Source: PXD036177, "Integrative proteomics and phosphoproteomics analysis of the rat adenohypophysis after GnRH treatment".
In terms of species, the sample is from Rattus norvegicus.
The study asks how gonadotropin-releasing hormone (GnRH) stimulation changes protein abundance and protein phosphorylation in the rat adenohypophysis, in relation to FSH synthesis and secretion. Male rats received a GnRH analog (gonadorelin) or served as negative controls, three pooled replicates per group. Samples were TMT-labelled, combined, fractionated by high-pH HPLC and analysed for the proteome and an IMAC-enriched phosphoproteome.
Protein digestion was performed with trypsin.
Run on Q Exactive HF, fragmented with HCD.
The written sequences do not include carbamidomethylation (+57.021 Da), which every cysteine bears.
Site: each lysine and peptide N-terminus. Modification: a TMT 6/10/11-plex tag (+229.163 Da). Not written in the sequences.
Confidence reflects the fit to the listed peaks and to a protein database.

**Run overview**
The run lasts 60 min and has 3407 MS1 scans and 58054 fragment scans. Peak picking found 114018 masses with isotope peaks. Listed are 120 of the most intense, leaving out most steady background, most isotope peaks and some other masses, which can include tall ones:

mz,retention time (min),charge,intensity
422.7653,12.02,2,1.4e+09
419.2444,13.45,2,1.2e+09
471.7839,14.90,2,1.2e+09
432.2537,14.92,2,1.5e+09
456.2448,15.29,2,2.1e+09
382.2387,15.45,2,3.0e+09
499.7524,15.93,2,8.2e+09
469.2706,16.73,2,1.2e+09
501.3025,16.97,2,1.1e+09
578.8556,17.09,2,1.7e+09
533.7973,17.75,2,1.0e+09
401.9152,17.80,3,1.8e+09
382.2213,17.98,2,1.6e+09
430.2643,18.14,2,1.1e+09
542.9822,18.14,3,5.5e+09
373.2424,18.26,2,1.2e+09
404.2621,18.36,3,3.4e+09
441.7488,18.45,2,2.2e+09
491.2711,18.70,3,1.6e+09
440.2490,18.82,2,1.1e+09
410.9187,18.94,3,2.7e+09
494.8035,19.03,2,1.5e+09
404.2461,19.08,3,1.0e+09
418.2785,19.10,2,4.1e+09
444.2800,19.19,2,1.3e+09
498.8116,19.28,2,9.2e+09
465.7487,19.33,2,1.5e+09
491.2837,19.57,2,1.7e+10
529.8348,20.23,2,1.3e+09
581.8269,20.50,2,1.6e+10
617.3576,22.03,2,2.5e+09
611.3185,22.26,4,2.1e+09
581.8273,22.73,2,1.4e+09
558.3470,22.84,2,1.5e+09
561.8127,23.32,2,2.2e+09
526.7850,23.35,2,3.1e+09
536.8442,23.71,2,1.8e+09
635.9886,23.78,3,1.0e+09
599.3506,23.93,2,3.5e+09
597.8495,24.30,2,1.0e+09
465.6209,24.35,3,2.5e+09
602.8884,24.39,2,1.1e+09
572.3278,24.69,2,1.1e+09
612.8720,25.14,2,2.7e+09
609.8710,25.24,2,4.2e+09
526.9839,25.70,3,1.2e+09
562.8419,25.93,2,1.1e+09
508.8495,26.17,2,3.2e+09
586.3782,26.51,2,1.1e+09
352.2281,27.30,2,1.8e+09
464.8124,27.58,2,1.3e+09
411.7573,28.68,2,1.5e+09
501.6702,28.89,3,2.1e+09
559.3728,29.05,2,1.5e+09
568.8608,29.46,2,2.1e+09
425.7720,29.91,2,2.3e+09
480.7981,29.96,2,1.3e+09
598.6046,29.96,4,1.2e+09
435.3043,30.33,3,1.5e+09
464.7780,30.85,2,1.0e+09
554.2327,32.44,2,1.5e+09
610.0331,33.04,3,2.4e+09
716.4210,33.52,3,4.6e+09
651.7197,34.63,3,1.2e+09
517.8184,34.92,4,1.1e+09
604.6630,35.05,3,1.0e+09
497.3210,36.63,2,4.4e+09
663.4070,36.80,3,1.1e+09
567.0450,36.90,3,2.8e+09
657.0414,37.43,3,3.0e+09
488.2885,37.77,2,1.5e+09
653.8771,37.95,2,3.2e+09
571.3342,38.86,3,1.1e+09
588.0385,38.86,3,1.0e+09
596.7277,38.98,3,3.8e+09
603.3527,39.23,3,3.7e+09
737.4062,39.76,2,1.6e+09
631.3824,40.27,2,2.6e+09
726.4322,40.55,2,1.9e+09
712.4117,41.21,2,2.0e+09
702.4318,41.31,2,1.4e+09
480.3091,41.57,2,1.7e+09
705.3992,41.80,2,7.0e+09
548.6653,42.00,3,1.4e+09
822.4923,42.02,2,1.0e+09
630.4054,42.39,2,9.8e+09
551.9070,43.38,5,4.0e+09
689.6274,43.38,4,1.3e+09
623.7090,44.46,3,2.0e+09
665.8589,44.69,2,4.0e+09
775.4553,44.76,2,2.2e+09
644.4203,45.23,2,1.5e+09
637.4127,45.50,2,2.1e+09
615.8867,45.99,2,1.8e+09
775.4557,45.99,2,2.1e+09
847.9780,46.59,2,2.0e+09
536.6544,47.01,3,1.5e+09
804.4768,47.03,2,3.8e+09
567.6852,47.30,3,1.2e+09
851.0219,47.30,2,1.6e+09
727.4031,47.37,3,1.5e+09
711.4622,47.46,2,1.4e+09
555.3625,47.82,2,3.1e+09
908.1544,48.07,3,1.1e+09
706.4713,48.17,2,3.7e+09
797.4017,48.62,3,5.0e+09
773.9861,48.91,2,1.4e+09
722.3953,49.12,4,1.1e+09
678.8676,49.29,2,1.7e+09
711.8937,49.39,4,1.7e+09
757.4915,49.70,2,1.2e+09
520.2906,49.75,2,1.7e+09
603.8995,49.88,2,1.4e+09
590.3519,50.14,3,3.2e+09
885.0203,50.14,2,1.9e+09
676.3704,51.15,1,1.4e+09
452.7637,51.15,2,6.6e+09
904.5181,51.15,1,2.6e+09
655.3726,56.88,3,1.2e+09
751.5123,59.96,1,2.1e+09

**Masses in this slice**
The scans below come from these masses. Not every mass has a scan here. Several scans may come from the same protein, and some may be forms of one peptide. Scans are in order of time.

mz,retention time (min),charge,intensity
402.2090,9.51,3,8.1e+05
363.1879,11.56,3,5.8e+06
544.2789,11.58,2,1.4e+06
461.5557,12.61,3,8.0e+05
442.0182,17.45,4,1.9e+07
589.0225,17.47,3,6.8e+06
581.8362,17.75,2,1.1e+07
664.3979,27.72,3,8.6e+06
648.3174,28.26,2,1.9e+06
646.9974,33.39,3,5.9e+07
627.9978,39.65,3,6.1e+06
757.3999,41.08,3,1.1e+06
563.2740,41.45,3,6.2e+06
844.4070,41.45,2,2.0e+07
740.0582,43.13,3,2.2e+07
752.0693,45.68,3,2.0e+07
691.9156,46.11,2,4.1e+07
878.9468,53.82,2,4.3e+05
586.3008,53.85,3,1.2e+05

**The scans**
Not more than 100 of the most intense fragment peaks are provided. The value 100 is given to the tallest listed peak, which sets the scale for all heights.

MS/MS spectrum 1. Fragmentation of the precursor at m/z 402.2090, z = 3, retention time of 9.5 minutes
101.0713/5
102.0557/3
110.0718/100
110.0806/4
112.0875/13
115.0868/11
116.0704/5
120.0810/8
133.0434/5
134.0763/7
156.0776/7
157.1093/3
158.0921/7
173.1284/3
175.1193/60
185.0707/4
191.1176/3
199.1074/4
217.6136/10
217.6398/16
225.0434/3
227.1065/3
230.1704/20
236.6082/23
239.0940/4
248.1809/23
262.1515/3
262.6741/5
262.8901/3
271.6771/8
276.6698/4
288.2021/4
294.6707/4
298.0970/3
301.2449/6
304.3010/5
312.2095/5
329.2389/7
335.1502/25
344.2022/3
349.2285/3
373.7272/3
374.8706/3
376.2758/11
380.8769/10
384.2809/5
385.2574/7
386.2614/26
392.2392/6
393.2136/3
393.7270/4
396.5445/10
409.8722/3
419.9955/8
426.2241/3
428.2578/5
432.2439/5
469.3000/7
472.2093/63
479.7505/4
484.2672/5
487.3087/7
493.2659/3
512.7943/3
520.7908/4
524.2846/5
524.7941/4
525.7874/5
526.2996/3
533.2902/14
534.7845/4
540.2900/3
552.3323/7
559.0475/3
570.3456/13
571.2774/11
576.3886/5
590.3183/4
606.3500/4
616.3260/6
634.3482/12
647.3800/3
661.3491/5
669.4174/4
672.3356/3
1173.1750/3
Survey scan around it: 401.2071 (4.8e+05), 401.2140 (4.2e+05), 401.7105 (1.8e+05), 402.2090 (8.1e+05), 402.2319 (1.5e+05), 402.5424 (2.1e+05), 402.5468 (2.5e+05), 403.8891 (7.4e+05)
Labelled peaks: 110.0718 immonium H, 472.2093 y3, 175.1193 y1, 386.2614 b2, 335.1502 y2, 236.6082 y3 2+, 230.1704 intact tag, 570.3456 b4-CH4SO, 112.0875 immonium R-NH3, 634.3482 b4, 571.2774 y4, 380.8769 precursor-CH4SO 3+, 329.2389 b1, 158.0921 y1-NH3, 469.3000 b3-CH4SO, 301.2449 a1, 133.0434 immonium C(cam), 606.3500 a4, 669.4174 b5-CH4SO, 157.1093 y1-H2O, 298.0970 int(HC)
Candidate sequences: {"VGM(+15.99)TVHCR": 0.99}
Protein: SPT6 homolog, histone chaperone and transcription elongation factor (Supt6h, F1LR36)

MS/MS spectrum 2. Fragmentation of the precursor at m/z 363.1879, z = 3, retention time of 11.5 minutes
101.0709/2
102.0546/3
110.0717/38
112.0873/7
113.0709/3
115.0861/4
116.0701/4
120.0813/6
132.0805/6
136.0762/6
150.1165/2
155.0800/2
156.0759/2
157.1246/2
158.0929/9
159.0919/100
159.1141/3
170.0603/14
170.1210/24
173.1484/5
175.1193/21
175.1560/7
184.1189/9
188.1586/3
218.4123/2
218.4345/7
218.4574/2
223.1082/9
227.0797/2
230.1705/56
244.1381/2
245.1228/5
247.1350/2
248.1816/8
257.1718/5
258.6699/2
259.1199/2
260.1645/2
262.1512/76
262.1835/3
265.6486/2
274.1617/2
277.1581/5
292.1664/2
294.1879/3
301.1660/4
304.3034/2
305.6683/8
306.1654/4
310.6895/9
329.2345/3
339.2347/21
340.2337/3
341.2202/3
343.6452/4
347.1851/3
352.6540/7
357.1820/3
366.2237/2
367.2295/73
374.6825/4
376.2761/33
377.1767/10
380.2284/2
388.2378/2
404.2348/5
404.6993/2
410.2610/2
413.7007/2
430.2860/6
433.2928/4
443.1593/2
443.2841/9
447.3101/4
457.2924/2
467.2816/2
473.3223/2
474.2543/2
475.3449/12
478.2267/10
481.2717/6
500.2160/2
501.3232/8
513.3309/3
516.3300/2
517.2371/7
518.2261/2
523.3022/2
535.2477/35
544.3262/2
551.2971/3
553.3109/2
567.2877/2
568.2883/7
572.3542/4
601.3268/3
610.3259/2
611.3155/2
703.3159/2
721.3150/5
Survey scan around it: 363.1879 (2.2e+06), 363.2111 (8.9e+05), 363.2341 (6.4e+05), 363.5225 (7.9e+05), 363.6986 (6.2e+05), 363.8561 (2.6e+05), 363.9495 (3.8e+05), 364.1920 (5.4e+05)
Labelled peaks: 159.0919 immonium W, 262.1512 y2, 367.2295 b1, 230.1705 intact tag, 110.0717 immonium H, 535.2477 y5, 339.2347 a1, 175.1193 y1, 377.1767 y3, 478.2267 y4, 184.1189 b1 2+, 158.0929 y1-NH3, 305.6683 b3 2+, 517.2371 y5-H2O, 112.0873 immonium R-NH3, 352.6540 y6-NH3 2+, 277.1581 b2 2+, 245.1228 y2-NH3, 347.1851 b4-H2O 2+, 357.1820 precursor-H2O 3+, 610.3259 b3, 413.7007 b5 2+, 553.3109 b2, 518.2261 y5-NH3, 703.3159 y6-H2O, 259.1199 y5-H2O 2+, 404.6993 b5-H2O 2+, 244.1381 y2-H2O
Candidate sequences: {"HWGTDSR": 0.98}
Protein: Guanine nucleotide-binding protein G(I)/G(S)/G(T) subunit beta-2 (Gnb2, P54313) (or a close relative)

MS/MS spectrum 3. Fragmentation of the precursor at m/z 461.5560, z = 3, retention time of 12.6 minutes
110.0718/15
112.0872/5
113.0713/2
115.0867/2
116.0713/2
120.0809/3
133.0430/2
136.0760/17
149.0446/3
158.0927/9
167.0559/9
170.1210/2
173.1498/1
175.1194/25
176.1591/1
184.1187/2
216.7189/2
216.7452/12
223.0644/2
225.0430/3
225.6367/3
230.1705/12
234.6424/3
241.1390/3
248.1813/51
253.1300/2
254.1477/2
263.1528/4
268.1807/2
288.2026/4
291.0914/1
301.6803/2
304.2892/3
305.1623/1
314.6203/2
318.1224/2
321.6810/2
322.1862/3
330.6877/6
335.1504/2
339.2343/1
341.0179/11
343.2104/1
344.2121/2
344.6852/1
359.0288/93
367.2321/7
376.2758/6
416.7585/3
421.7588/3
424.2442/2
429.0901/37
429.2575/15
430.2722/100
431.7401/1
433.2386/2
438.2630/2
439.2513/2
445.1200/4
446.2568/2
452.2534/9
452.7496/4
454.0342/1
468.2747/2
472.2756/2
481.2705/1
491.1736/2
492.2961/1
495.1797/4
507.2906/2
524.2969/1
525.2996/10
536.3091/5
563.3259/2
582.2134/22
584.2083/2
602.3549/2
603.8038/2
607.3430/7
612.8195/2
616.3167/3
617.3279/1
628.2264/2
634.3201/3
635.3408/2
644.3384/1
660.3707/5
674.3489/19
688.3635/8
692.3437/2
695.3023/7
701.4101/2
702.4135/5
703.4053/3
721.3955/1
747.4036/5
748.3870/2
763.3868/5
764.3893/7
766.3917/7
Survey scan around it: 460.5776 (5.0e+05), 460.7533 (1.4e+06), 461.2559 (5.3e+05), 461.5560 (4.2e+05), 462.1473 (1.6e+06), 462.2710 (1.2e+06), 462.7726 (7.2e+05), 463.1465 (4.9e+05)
Labelled peaks: 175.1194 y1, 582.2134 y4, 136.0760 immonium Y, 110.0718 immonium H, 230.1705 intact tag, 525.2996 b3, 158.0927 y1-NH3, 688.3635 b4, 695.3023 y5, 367.2321 b1, 660.3707 a4, 112.0872 immonium R-NH3, 495.1797 y3, 263.1528 b3 2+, 225.6367 b2-H2O 2+, 234.6424 b2 2+, 254.1477 b3-H2O 2+, 184.1187 b1 2+, 335.1504 y2, 133.0430 immonium C(cam), 318.1224 y2-NH3, 468.2747 b2, 507.2906 b3-H2O, 339.2343 a1, 344.6852 b4 2+
Candidate sequences: {"HTGYLSCCR": 0.99}
Protein: Guanine nucleotide-binding protein G(I)/G(S)/G(T) subunit beta-2 (Gnb2, P54313) (or a close relative)

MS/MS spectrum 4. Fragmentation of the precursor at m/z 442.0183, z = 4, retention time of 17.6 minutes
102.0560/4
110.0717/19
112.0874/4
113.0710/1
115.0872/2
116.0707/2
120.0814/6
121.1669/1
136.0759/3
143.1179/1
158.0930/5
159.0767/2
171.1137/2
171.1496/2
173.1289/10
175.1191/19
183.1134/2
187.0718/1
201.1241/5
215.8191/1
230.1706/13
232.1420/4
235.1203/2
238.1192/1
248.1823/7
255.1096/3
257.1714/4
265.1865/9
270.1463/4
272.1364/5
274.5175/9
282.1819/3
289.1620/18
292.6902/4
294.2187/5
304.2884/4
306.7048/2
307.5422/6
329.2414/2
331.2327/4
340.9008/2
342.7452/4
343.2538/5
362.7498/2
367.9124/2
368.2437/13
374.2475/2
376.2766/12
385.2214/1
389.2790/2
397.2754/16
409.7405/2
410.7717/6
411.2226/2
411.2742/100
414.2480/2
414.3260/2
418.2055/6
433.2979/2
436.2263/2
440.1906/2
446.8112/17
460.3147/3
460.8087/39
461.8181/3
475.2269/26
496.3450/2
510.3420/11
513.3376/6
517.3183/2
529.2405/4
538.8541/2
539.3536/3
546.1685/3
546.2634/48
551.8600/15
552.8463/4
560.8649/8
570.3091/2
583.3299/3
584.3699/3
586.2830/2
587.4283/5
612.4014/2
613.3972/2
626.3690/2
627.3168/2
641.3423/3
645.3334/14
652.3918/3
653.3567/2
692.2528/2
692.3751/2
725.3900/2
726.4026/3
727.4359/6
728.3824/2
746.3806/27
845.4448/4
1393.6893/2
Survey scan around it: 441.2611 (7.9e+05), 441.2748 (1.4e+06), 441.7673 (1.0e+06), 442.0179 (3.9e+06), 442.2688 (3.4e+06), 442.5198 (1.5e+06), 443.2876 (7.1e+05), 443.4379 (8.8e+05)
Labelled peaks: 411.2742 b3 2+, 546.2634 y5, 460.8087 b4 2+, 746.3806 y7, 475.2269 y4, 110.0717 immonium H, 175.1191 y1, 289.1620 y2, 551.8600 b6-H2O 2+, 645.3334 y6, 230.1706 intact tag, 510.3420 b5 2+, 173.1289 int(VT-CO), 274.5175 b3 3+, 560.8649 b6 2+, 418.2055 y3, 307.5422 b4 3+, 158.0930 y1-NH3, 587.4283 b1, 294.2187 b1 2+, 201.1241 int(VT), 272.1364 y2-NH3, 342.7452 b2 2+, 112.0874 immonium R-NH3, 845.4448 y8, 529.2405 y5-NH3, 102.0560 immonium E, 374.2475 b6 3+, 183.1134 int(VT-H2O), 627.3168 y6-H2O, 171.1137 int(VA), 159.0767 int(GE-CO), 235.1203 int(PH), 143.1179 int(VA-CO), 187.0718 int(GE), 238.1192 y4 2+
Candidate sequences: {"KPHVVTVAGENR": 0.99}
Protein: SPT6 homolog, histone chaperone and transcription elongation factor (Supt6h, F1LR36)

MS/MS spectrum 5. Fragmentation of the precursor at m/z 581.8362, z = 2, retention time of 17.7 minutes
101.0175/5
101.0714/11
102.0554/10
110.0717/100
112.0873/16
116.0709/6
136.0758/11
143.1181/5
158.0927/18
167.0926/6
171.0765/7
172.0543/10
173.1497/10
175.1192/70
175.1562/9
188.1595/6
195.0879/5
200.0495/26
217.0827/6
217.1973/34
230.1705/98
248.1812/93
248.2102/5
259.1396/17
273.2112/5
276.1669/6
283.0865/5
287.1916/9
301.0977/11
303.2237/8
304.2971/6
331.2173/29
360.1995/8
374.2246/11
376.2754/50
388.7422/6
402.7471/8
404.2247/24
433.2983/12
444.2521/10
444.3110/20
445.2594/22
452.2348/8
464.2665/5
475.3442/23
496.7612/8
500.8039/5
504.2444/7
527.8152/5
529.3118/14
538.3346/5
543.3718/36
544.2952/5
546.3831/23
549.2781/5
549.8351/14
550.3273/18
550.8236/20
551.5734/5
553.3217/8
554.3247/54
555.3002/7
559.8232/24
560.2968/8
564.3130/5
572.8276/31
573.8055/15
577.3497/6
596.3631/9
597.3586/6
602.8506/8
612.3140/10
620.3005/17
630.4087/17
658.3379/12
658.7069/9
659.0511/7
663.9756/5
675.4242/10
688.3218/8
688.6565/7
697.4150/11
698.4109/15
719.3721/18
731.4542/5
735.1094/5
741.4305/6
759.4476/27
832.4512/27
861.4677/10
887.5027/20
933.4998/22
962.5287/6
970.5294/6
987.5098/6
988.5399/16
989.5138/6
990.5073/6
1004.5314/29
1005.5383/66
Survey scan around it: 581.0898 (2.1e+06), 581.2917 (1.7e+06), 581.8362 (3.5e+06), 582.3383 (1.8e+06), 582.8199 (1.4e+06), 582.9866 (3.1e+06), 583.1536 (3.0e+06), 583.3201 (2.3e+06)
Labelled peaks: 230.1705 intact tag, 175.1192 y1, 543.3718 b3, 572.8276 precursor-H2O 2+, 331.2173 b1, 759.4476 b5, 832.4512 y7, 404.2247 y3, 887.5027 b6, 158.0927 y1-NH3, 719.3721 y6, 620.3005 y5, 259.1396 y2-NH3, 630.4087 b4, 112.0873 immonium R-NH3, 988.5399 b7, 101.0714 immonium Q, 102.0554 immonium E, 303.2237 a1, 741.4305 b5-H2O, 276.1669 y2, 970.5294 b7-H2O, 731.4542 a5
Candidate sequences: {"TLVSEQTR": 0.99}
Protein: Large ribosomal subunit protein uL15 (Rpl27a, P18445)

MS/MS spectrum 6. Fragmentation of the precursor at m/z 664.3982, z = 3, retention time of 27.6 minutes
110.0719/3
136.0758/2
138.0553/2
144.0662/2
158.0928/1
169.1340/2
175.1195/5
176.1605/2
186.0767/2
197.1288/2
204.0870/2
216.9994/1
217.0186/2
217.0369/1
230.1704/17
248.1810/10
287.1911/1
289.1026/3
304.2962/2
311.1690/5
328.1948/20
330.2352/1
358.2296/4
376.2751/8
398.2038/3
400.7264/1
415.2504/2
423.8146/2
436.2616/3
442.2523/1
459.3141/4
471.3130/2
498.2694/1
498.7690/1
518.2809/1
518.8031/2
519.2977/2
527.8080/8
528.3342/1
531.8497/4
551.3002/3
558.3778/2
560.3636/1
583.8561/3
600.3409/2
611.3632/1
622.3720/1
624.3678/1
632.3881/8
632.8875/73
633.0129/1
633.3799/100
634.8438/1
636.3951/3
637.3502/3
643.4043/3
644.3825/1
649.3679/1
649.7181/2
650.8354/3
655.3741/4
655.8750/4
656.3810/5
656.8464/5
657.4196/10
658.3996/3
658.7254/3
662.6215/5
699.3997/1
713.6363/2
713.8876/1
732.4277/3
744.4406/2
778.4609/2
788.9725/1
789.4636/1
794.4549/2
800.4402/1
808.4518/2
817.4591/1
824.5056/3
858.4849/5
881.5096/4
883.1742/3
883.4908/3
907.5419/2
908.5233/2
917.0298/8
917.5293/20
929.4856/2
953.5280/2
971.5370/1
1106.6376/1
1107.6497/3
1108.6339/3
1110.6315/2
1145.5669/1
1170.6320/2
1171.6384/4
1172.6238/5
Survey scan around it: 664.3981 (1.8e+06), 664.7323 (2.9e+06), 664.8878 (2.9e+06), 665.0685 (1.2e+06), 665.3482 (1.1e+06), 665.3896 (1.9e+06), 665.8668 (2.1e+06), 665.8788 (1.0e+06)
Labelled peaks: 230.1704 intact tag, 376.2751 y1, 531.8497 y5 2+, 658.7254 precursor-NH3 3+, 658.3996 precursor-H2O 3+, 732.4277 y9 2+, 415.2504 b2, 423.8146 y3 2+, 929.4856 b7, 808.4518 b11 2+, 788.9725 y10 2+, 287.1911 b1, 699.3997 b5, 800.4402 b6, 528.3342 b3, 1145.5669 b9
Candidate sequences: {"GQIGNTESELKK": 0.90}
Protein: Ganglioside-induced differentiation-associated protein 1 (Gdap1, D4A5X7)

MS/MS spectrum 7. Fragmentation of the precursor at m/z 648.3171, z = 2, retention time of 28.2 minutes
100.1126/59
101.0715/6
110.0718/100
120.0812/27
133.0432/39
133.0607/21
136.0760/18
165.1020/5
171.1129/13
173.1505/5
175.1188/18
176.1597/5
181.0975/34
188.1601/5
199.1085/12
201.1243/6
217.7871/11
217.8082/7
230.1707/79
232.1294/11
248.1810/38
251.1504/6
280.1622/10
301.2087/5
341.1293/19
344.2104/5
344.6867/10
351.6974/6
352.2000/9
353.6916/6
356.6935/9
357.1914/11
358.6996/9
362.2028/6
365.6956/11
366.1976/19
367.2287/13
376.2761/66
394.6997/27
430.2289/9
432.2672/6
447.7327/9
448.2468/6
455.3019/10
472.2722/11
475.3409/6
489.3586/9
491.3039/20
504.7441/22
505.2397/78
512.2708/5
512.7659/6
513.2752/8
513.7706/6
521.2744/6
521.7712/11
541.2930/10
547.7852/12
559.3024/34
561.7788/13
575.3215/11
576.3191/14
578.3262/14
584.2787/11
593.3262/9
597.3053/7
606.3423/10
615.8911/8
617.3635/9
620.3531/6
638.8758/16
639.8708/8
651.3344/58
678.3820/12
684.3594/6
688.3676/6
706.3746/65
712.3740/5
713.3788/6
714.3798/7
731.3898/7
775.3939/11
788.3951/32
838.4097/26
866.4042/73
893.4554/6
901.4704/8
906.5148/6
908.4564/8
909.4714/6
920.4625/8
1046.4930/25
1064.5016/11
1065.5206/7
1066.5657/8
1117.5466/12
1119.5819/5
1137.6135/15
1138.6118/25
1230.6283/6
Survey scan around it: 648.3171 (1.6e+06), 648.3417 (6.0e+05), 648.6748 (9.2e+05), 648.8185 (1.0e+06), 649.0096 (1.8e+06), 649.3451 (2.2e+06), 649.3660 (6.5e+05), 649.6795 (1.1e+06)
Labelled peaks: 230.1707 intact tag, 866.4042 b5, 706.3746 b4, 133.0432 immonium C(cam), 559.3024 b3, 120.0812 immonium F, 838.4097 a5, 1046.4930 b7-H2O, 133.0607 y1, 1064.5016 b7, 232.1294 y2, 472.2722 b2, 541.2930 b3-H2O, 430.2289 y4, 688.3676 b4-H2O, 101.0715 immonium Q, 344.2104 b1
Candidate sequences: {"NQSFCPTVN": 0.99}
Protein: Large ribosomal subunit protein uL15 (Rpl27a, P18445)

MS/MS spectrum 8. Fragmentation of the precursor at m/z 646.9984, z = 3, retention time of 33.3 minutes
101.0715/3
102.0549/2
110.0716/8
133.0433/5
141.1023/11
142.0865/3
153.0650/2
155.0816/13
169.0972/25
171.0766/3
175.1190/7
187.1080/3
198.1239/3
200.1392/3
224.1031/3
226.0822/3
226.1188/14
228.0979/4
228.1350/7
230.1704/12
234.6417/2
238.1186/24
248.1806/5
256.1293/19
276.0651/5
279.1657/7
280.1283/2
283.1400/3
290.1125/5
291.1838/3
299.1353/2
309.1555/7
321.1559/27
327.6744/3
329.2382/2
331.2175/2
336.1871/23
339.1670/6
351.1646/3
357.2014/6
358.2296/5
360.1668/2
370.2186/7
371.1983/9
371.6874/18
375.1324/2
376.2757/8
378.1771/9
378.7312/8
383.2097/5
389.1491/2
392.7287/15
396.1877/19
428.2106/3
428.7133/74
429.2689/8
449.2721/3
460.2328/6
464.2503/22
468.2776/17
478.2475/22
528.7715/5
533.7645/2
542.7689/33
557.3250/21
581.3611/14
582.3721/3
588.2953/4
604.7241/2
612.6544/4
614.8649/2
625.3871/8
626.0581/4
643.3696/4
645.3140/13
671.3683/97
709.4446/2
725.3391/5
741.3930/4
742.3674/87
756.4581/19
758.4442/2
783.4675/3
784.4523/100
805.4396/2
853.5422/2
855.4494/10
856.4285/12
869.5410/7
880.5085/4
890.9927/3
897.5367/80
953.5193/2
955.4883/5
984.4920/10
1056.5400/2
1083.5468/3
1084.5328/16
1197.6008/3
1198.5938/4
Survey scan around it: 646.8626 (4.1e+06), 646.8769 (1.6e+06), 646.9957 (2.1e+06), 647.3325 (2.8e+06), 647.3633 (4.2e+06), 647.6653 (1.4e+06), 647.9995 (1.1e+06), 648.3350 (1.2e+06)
Labelled peaks: 742.3674 y7, 428.7133 b5 2+, 542.7689 b7 2+, 478.2475 b6 2+, 371.6874 y7 2+, 468.2776 b2, 1084.5328 b7, 581.3611 b3, 645.3140 y6, 856.4285 b5, 230.1704 intact tag, 855.4494 y8, 984.4920 y9, 371.1983 b4 2+, 110.0716 immonium H, 175.1190 y1, 460.2328 y4, 725.3391 y7-NH3, 955.4883 b6, 133.0433 immonium C(cam), 741.3930 b4, 1198.5938 y11, 588.2953 y5, 291.1838 b3 2+, 101.0715 immonium Q, 1197.6008 b8, 283.1400 int(PGQ), 102.0549 immonium E, 375.1324 int(CDV), 533.7645 b7-H2O 2+, 331.2175 b1, 1056.5400 a7, 234.6417 b2 2+, 389.1491 int(LCD)
Candidate sequences: {"THLCDVEIPGQGPMR": 0.99}
Protein: Deaminated glutathione amidase (Nit1, Q7TQ94)

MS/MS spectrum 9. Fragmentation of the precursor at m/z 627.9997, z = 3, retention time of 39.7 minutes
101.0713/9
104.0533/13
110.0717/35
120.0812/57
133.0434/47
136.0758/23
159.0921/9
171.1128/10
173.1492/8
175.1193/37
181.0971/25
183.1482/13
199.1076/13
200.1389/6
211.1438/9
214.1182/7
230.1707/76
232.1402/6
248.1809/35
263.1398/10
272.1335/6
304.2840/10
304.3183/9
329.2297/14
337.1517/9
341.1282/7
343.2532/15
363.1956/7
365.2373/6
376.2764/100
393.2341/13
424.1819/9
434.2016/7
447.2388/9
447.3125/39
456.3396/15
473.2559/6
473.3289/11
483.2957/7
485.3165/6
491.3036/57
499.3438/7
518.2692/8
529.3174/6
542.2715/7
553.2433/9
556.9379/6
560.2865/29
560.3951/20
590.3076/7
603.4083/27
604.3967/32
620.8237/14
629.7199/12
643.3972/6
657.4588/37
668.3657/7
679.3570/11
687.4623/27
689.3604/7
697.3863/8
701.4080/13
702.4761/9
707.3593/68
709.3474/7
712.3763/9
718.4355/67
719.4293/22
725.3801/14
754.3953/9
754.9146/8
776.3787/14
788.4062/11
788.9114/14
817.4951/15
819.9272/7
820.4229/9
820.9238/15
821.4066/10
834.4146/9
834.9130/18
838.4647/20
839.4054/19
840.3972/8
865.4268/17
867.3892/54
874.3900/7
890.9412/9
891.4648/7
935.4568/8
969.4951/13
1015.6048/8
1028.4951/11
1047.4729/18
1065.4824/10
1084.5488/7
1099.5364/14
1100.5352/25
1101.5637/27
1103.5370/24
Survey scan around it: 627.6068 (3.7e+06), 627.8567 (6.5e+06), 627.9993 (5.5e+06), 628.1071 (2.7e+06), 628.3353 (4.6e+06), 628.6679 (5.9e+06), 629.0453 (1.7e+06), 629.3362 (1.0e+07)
Labelled peaks: 376.2764 y1, 230.1707 intact tag, 707.3593 b4, 718.4355 y4, 120.0812 immonium F, 491.3036 y2, 867.3892 b5, 133.0434 immonium C(cam), 604.3967 y3, 560.2865 b3, 1047.4729 b7-H2O, 817.4951 y5, 701.4080 y4-NH3, 1065.4824 b7, 101.0713 immonium Q, 1015.6048 y7, 542.2715 b3-H2O, 473.2559 b2
Candidate sequences: {"N(+0.98)QSFCPTVNLDK": 0.90, "NQ(+0.98)SFCPTVNLDK": 0.10}
Positional isomers that this scan does not fully resolve.
Protein: Large ribosomal subunit protein uL15 (Rpl27a, P18445)

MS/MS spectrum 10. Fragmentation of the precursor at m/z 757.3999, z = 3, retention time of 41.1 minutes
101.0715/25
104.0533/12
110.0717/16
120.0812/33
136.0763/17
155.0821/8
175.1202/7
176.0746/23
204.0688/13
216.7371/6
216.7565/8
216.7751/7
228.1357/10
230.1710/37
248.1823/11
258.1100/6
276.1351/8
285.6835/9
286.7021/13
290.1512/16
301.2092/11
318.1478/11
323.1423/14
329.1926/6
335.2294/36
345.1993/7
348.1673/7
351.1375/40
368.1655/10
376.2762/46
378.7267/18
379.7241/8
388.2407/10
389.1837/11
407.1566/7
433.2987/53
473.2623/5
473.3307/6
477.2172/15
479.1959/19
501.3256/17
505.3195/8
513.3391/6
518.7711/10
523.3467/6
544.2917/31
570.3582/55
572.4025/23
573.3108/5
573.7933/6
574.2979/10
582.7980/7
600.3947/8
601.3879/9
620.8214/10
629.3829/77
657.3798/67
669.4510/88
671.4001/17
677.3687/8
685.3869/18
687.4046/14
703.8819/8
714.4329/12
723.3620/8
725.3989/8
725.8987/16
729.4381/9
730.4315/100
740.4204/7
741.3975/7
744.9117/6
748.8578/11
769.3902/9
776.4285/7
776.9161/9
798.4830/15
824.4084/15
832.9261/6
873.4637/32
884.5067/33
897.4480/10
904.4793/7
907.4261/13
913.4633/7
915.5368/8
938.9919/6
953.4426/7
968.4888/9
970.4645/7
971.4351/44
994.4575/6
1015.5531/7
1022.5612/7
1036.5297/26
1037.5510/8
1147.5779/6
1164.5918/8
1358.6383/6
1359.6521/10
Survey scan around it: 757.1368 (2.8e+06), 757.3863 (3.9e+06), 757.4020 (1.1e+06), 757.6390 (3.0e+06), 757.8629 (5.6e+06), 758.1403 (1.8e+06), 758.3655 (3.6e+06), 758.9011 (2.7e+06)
Labelled peaks: 669.4510 y4, 376.2762 y1, 971.4351 b6, 230.1710 intact tag, 335.2294 y4 2+, 572.4025 y3, 136.0763 immonium Y, 824.4084 b5, 286.7021 y3 2+, 104.0533 immonium M, 723.3620 b4
Candidate sequences: {"ESNYTM(+15.99)PGYALEPPVK": 0.90}
Protein: Deaminated glutathione amidase (Nit1, Q7TQ94)

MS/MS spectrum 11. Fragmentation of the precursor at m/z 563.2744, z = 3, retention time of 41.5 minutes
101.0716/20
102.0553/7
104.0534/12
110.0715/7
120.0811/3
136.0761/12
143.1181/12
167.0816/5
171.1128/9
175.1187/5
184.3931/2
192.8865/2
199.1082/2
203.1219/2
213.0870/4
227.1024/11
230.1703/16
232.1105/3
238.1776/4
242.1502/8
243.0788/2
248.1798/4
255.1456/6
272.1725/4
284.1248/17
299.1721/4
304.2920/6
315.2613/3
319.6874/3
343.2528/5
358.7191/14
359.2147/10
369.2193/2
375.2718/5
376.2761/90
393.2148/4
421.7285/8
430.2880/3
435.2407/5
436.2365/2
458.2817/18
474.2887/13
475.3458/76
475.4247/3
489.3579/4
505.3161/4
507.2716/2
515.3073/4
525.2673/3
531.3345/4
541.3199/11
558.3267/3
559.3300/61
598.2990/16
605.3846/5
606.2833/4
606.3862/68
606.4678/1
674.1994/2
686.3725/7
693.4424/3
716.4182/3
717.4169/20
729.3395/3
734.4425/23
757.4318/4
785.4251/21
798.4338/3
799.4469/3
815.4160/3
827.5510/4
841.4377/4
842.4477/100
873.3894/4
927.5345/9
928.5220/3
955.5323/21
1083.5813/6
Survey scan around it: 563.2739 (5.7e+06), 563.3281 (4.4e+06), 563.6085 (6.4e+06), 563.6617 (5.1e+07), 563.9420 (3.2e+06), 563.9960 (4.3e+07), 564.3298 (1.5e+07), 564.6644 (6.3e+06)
Labelled peaks: 230.1703 intact tag, 598.2990 y4, 474.2887 b2, 136.0761 immonium Y, 104.0534 immonium M, 686.3725 b4, 102.0553 immonium E, 255.1456 y2-NH3, 343.2528 b1, 175.1187 y1, 435.2407 y3, 873.3894 y7, 272.1725 y2, 315.2613 a1, 729.3395 y5, 815.4160 b5
Candidate sequences: {"LMPDEGSMYYPR": 0.90}
Protein: Ganglioside-induced differentiation-associated protein 1 (Gdap1, D4A5X7)
Likely co-fragmented peptide: EVTPEGLQMVK (3+, m/z 563.66): 376.2761 y1, 458.2817 b2, 475.3458 y2, 559.3300 b3, 606.3862 y3, 734.4425 y4, 785.4251 b5, 842.4477 b6, 955.5323 b7, 1083.5813 b8

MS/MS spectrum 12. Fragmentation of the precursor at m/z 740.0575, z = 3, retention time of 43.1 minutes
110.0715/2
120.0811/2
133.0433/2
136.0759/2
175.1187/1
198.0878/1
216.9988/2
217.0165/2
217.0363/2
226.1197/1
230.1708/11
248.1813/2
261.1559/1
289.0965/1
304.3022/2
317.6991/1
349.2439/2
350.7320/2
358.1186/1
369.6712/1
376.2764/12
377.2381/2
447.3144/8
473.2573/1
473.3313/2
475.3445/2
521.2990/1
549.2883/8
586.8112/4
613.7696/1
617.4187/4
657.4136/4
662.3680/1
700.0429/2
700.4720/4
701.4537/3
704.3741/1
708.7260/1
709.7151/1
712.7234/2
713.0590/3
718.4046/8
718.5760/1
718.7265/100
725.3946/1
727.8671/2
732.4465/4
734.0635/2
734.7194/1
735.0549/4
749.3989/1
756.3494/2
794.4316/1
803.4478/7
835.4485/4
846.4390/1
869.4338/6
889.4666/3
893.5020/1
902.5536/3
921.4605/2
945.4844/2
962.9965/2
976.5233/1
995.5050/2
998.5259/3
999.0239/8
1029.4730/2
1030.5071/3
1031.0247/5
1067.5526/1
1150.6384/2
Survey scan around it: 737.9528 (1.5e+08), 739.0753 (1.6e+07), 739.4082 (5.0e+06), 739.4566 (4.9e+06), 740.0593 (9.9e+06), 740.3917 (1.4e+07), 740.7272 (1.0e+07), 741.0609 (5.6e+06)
Labelled peaks: 376.2764 y1, 230.1708 intact tag, 447.3144 y2, 869.4338 b5, 732.4465 y5, 617.4187 y4, 902.5536 y7, 1029.4730 b6, 136.0759 immonium Y, 756.3494 b4, 133.0433 immonium C(cam)
Candidate sequences: {"DM(+15.99)YTICQSAGLDGLAK picked at isotope +1": 0.70}
Protein: SPT6 homolog, histone chaperone and transcription elongation factor (Supt6h, F1LR36), if the peptide is right

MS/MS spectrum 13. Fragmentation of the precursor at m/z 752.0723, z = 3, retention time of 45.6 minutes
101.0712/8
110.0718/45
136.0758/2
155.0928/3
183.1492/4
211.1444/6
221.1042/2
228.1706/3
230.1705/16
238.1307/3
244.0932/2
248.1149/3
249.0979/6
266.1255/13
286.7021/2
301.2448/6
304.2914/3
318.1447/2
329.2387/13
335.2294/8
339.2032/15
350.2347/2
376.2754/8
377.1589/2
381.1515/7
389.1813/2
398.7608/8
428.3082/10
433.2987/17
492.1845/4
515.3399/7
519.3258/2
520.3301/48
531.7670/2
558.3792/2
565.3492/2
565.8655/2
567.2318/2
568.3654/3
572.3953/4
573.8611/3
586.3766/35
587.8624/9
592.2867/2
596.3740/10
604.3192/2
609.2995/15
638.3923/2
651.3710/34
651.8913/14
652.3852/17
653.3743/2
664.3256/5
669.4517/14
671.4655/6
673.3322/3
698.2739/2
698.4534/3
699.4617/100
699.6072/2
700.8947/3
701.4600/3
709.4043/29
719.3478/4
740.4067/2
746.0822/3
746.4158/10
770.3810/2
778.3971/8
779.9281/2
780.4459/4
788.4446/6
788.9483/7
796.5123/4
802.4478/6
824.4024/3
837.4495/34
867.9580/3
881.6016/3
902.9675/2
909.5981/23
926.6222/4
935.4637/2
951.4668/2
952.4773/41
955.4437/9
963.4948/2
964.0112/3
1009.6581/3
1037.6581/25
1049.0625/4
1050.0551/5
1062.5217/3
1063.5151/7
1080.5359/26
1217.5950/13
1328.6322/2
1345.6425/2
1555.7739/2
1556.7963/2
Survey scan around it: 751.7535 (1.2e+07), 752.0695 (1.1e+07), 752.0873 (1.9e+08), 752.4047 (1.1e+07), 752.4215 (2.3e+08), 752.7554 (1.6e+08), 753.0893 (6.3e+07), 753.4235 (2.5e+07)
Relative to scan 10, the neutral mass is about 15.98 Da lighter. Recurring here: that scan's b5, y1, y3, y3 2+, y4 and y4 2+. Shifted by that mass: scan 10's b6 to 955.4437.
Labelled peaks: 230.1705 intact tag, 669.4517 y4, 955.4437 b6, 376.2754 y1, 335.2294 y4 2+, 572.3953 y3, 824.4024 b5, 136.0758 immonium Y, 286.7021 y3 2+
Candidate sequences: {"ESNYTMPGYALEPPVK": 0.70}
Protein: Deaminated glutathione amidase (Nit1, Q7TQ94), if the peptide is right

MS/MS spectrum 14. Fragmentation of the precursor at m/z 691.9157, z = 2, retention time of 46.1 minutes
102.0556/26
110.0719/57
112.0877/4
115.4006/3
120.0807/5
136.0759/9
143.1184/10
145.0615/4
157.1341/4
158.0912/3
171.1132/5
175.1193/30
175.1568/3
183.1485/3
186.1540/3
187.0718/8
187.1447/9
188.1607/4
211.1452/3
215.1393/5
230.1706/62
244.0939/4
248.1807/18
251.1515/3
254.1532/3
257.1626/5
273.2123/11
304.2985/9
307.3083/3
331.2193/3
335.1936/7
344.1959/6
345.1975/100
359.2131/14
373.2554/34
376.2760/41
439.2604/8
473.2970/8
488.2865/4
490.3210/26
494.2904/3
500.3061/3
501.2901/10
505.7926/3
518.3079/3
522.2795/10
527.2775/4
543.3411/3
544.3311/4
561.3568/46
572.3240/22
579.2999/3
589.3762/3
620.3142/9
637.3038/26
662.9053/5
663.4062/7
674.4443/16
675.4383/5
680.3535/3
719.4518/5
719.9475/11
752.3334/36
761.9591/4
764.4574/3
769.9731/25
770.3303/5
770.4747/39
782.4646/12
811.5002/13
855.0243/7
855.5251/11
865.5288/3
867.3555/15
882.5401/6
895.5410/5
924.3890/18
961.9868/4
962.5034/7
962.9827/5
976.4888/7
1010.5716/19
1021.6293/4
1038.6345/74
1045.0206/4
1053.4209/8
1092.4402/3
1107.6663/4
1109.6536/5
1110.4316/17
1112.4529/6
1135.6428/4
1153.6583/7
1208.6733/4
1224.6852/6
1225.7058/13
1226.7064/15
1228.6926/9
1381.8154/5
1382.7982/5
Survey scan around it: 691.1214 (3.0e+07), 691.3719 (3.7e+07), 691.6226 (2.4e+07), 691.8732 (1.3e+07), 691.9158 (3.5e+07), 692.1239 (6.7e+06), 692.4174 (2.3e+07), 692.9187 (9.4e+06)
Labelled peaks: 345.1975 b1, 1038.6345 y10, 230.1706 intact tag, 373.2554 y3, 175.1193 y1, 572.3240 b4, 1010.5716 b8, 811.5002 y7, 782.4646 b6, 501.2901 b3, 473.2970 a3, 882.5401 y8, 257.1626 y2-NH3, 1109.6536 b9, 895.5410 b7, 112.0877 immonium R-NH3, 544.3311 a4, 488.2865 y4, 865.5288 y8-NH3, 764.4574 b6-H2O, 158.0912 y1-NH3
Candidate sequences: {"N(+0.98)GVAPIIDVVR": 0.99}
Protein: Large ribosomal subunit protein uL15 (Rpl27a, P18445)

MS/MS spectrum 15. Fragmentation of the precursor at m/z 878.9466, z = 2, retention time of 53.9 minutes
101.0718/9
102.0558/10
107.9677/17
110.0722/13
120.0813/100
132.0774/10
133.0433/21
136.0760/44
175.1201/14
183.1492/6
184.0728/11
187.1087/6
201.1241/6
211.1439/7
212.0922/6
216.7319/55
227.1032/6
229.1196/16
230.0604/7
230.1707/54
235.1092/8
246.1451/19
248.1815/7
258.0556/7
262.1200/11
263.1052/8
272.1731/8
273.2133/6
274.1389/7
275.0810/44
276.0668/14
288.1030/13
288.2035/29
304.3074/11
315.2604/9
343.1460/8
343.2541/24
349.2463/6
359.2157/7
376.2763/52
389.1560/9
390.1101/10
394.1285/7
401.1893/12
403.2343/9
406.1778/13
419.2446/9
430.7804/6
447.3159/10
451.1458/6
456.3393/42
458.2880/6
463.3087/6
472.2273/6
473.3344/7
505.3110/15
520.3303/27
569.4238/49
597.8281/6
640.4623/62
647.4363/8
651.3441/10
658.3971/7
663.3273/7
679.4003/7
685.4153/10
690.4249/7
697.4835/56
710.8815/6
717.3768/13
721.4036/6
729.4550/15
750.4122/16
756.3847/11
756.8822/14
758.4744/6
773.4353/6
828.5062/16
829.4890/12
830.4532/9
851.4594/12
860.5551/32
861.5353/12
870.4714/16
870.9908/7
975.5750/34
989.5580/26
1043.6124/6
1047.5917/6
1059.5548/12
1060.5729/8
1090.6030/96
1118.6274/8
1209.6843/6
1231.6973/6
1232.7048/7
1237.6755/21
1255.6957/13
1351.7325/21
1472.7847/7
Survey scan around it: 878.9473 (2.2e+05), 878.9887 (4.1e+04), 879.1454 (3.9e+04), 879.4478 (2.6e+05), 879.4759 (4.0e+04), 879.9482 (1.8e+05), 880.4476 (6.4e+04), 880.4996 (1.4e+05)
Labelled peaks: 120.0813 immonium F, 1090.6030 b8, 640.4623 b4, 697.4835 b5, 230.1707 intact tag, 569.4238 b3, 136.0760 immonium Y, 456.3393 b2, 975.5750 b7, 860.5551 b6, 343.2541 b1, 133.0433 immonium C(cam), 1237.6755 b9, 246.1451 y2, 229.1196 y2-NH3, 406.1778 y3, 315.2604 a1, 389.1560 y3-NH3, 394.1285 int(YDD), 1209.6843 a9, 451.1458 int(GYDD)
Candidate sequences: {"LLLAGYDDFNCNI": 0.99}
Protein: Guanine nucleotide-binding protein G(I)/G(S)/G(T) subunit beta-2 (Gnb2, P54313)

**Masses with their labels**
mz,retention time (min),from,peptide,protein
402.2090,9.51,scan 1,VGM(+15.99)TVHCR,Supt6h
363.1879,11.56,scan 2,HWGTDSR,Gnb2 (or a close relative)
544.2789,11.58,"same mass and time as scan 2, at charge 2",HWGTDSR,Gnb2 (or a close relative)
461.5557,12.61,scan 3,HTGYLSCCR,Gnb2 (or a close relative)
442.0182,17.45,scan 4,KPHVVTVAGENR,Supt6h
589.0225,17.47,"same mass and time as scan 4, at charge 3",KPHVVTVAGENR,Supt6h
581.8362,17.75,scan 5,TLVSEQTR,Rpl27a
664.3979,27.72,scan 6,GQIGNTESELKK,Gdap1
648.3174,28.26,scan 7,NQSFCPTVN,Rpl27a
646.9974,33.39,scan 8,THLCDVEIPGQGPMR,Nit1
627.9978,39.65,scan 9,N(+0.98)QSFCPTVNLDK (site uncertain),Rpl27a
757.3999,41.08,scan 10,ESNYTM(+15.99)PGYALEPPVK,Nit1
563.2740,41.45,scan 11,LMPDEGSMYYPR,Gdap1
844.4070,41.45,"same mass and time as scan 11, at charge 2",LMPDEGSMYYPR,Gdap1
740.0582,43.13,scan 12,DM(+15.99)YTICQSAGLDGLAK picked at isotope +1 (uncertain),"Supt6h, if the peptide is right"
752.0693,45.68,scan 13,ESNYTMPGYALEPPVK (uncertain),"Nit1, if the peptide is right"
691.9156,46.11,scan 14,N(+0.98)GVAPIIDVVR,Rpl27a
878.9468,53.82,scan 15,LLLAGYDDFNCNI,Gnb2
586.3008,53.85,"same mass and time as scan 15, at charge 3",LLLAGYDDFNCNI,Gnb2

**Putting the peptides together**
- Scans 1 and 4: 2 peptides of SPT6 homolog, histone chaperone and transcription elongation factor (Supt6h, F1LR36). These scans cover residues 844-855 and 1259-1266 of its 1726 residues. Scan 12 may belong here too.
- Scans 2, 3 and 15: 3 peptides of Guanine nucleotide-binding protein G(I)/G(S)/G(T) subunit beta-2 (Gnb2, P54313). These scans cover residues 62-68, 142-150 and 284-296 of its 340 residues. 2 of the peptides could also come from a close relative.
- Scans 5, 7, 9 and 14: 4 peptides of Large ribosomal subunit protein uL15 (Rpl27a, P18445). These scans cover residues 66-77, 80-87 and 95-105 of its 148 residues.
- Scans 6 and 11: 2 peptides of Ganglioside-induced differentiation-associated protein 1 (Gdap1, D4A5X7). These scans cover residues 173-184 and 226-237 of its 422 residues.
- Scans 8 and 10: 2 peptides of Deaminated glutathione amidase (Nit1, Q7TQ94). These scans cover residues 163-193 of its 327 residues. Scan 13 may belong here too.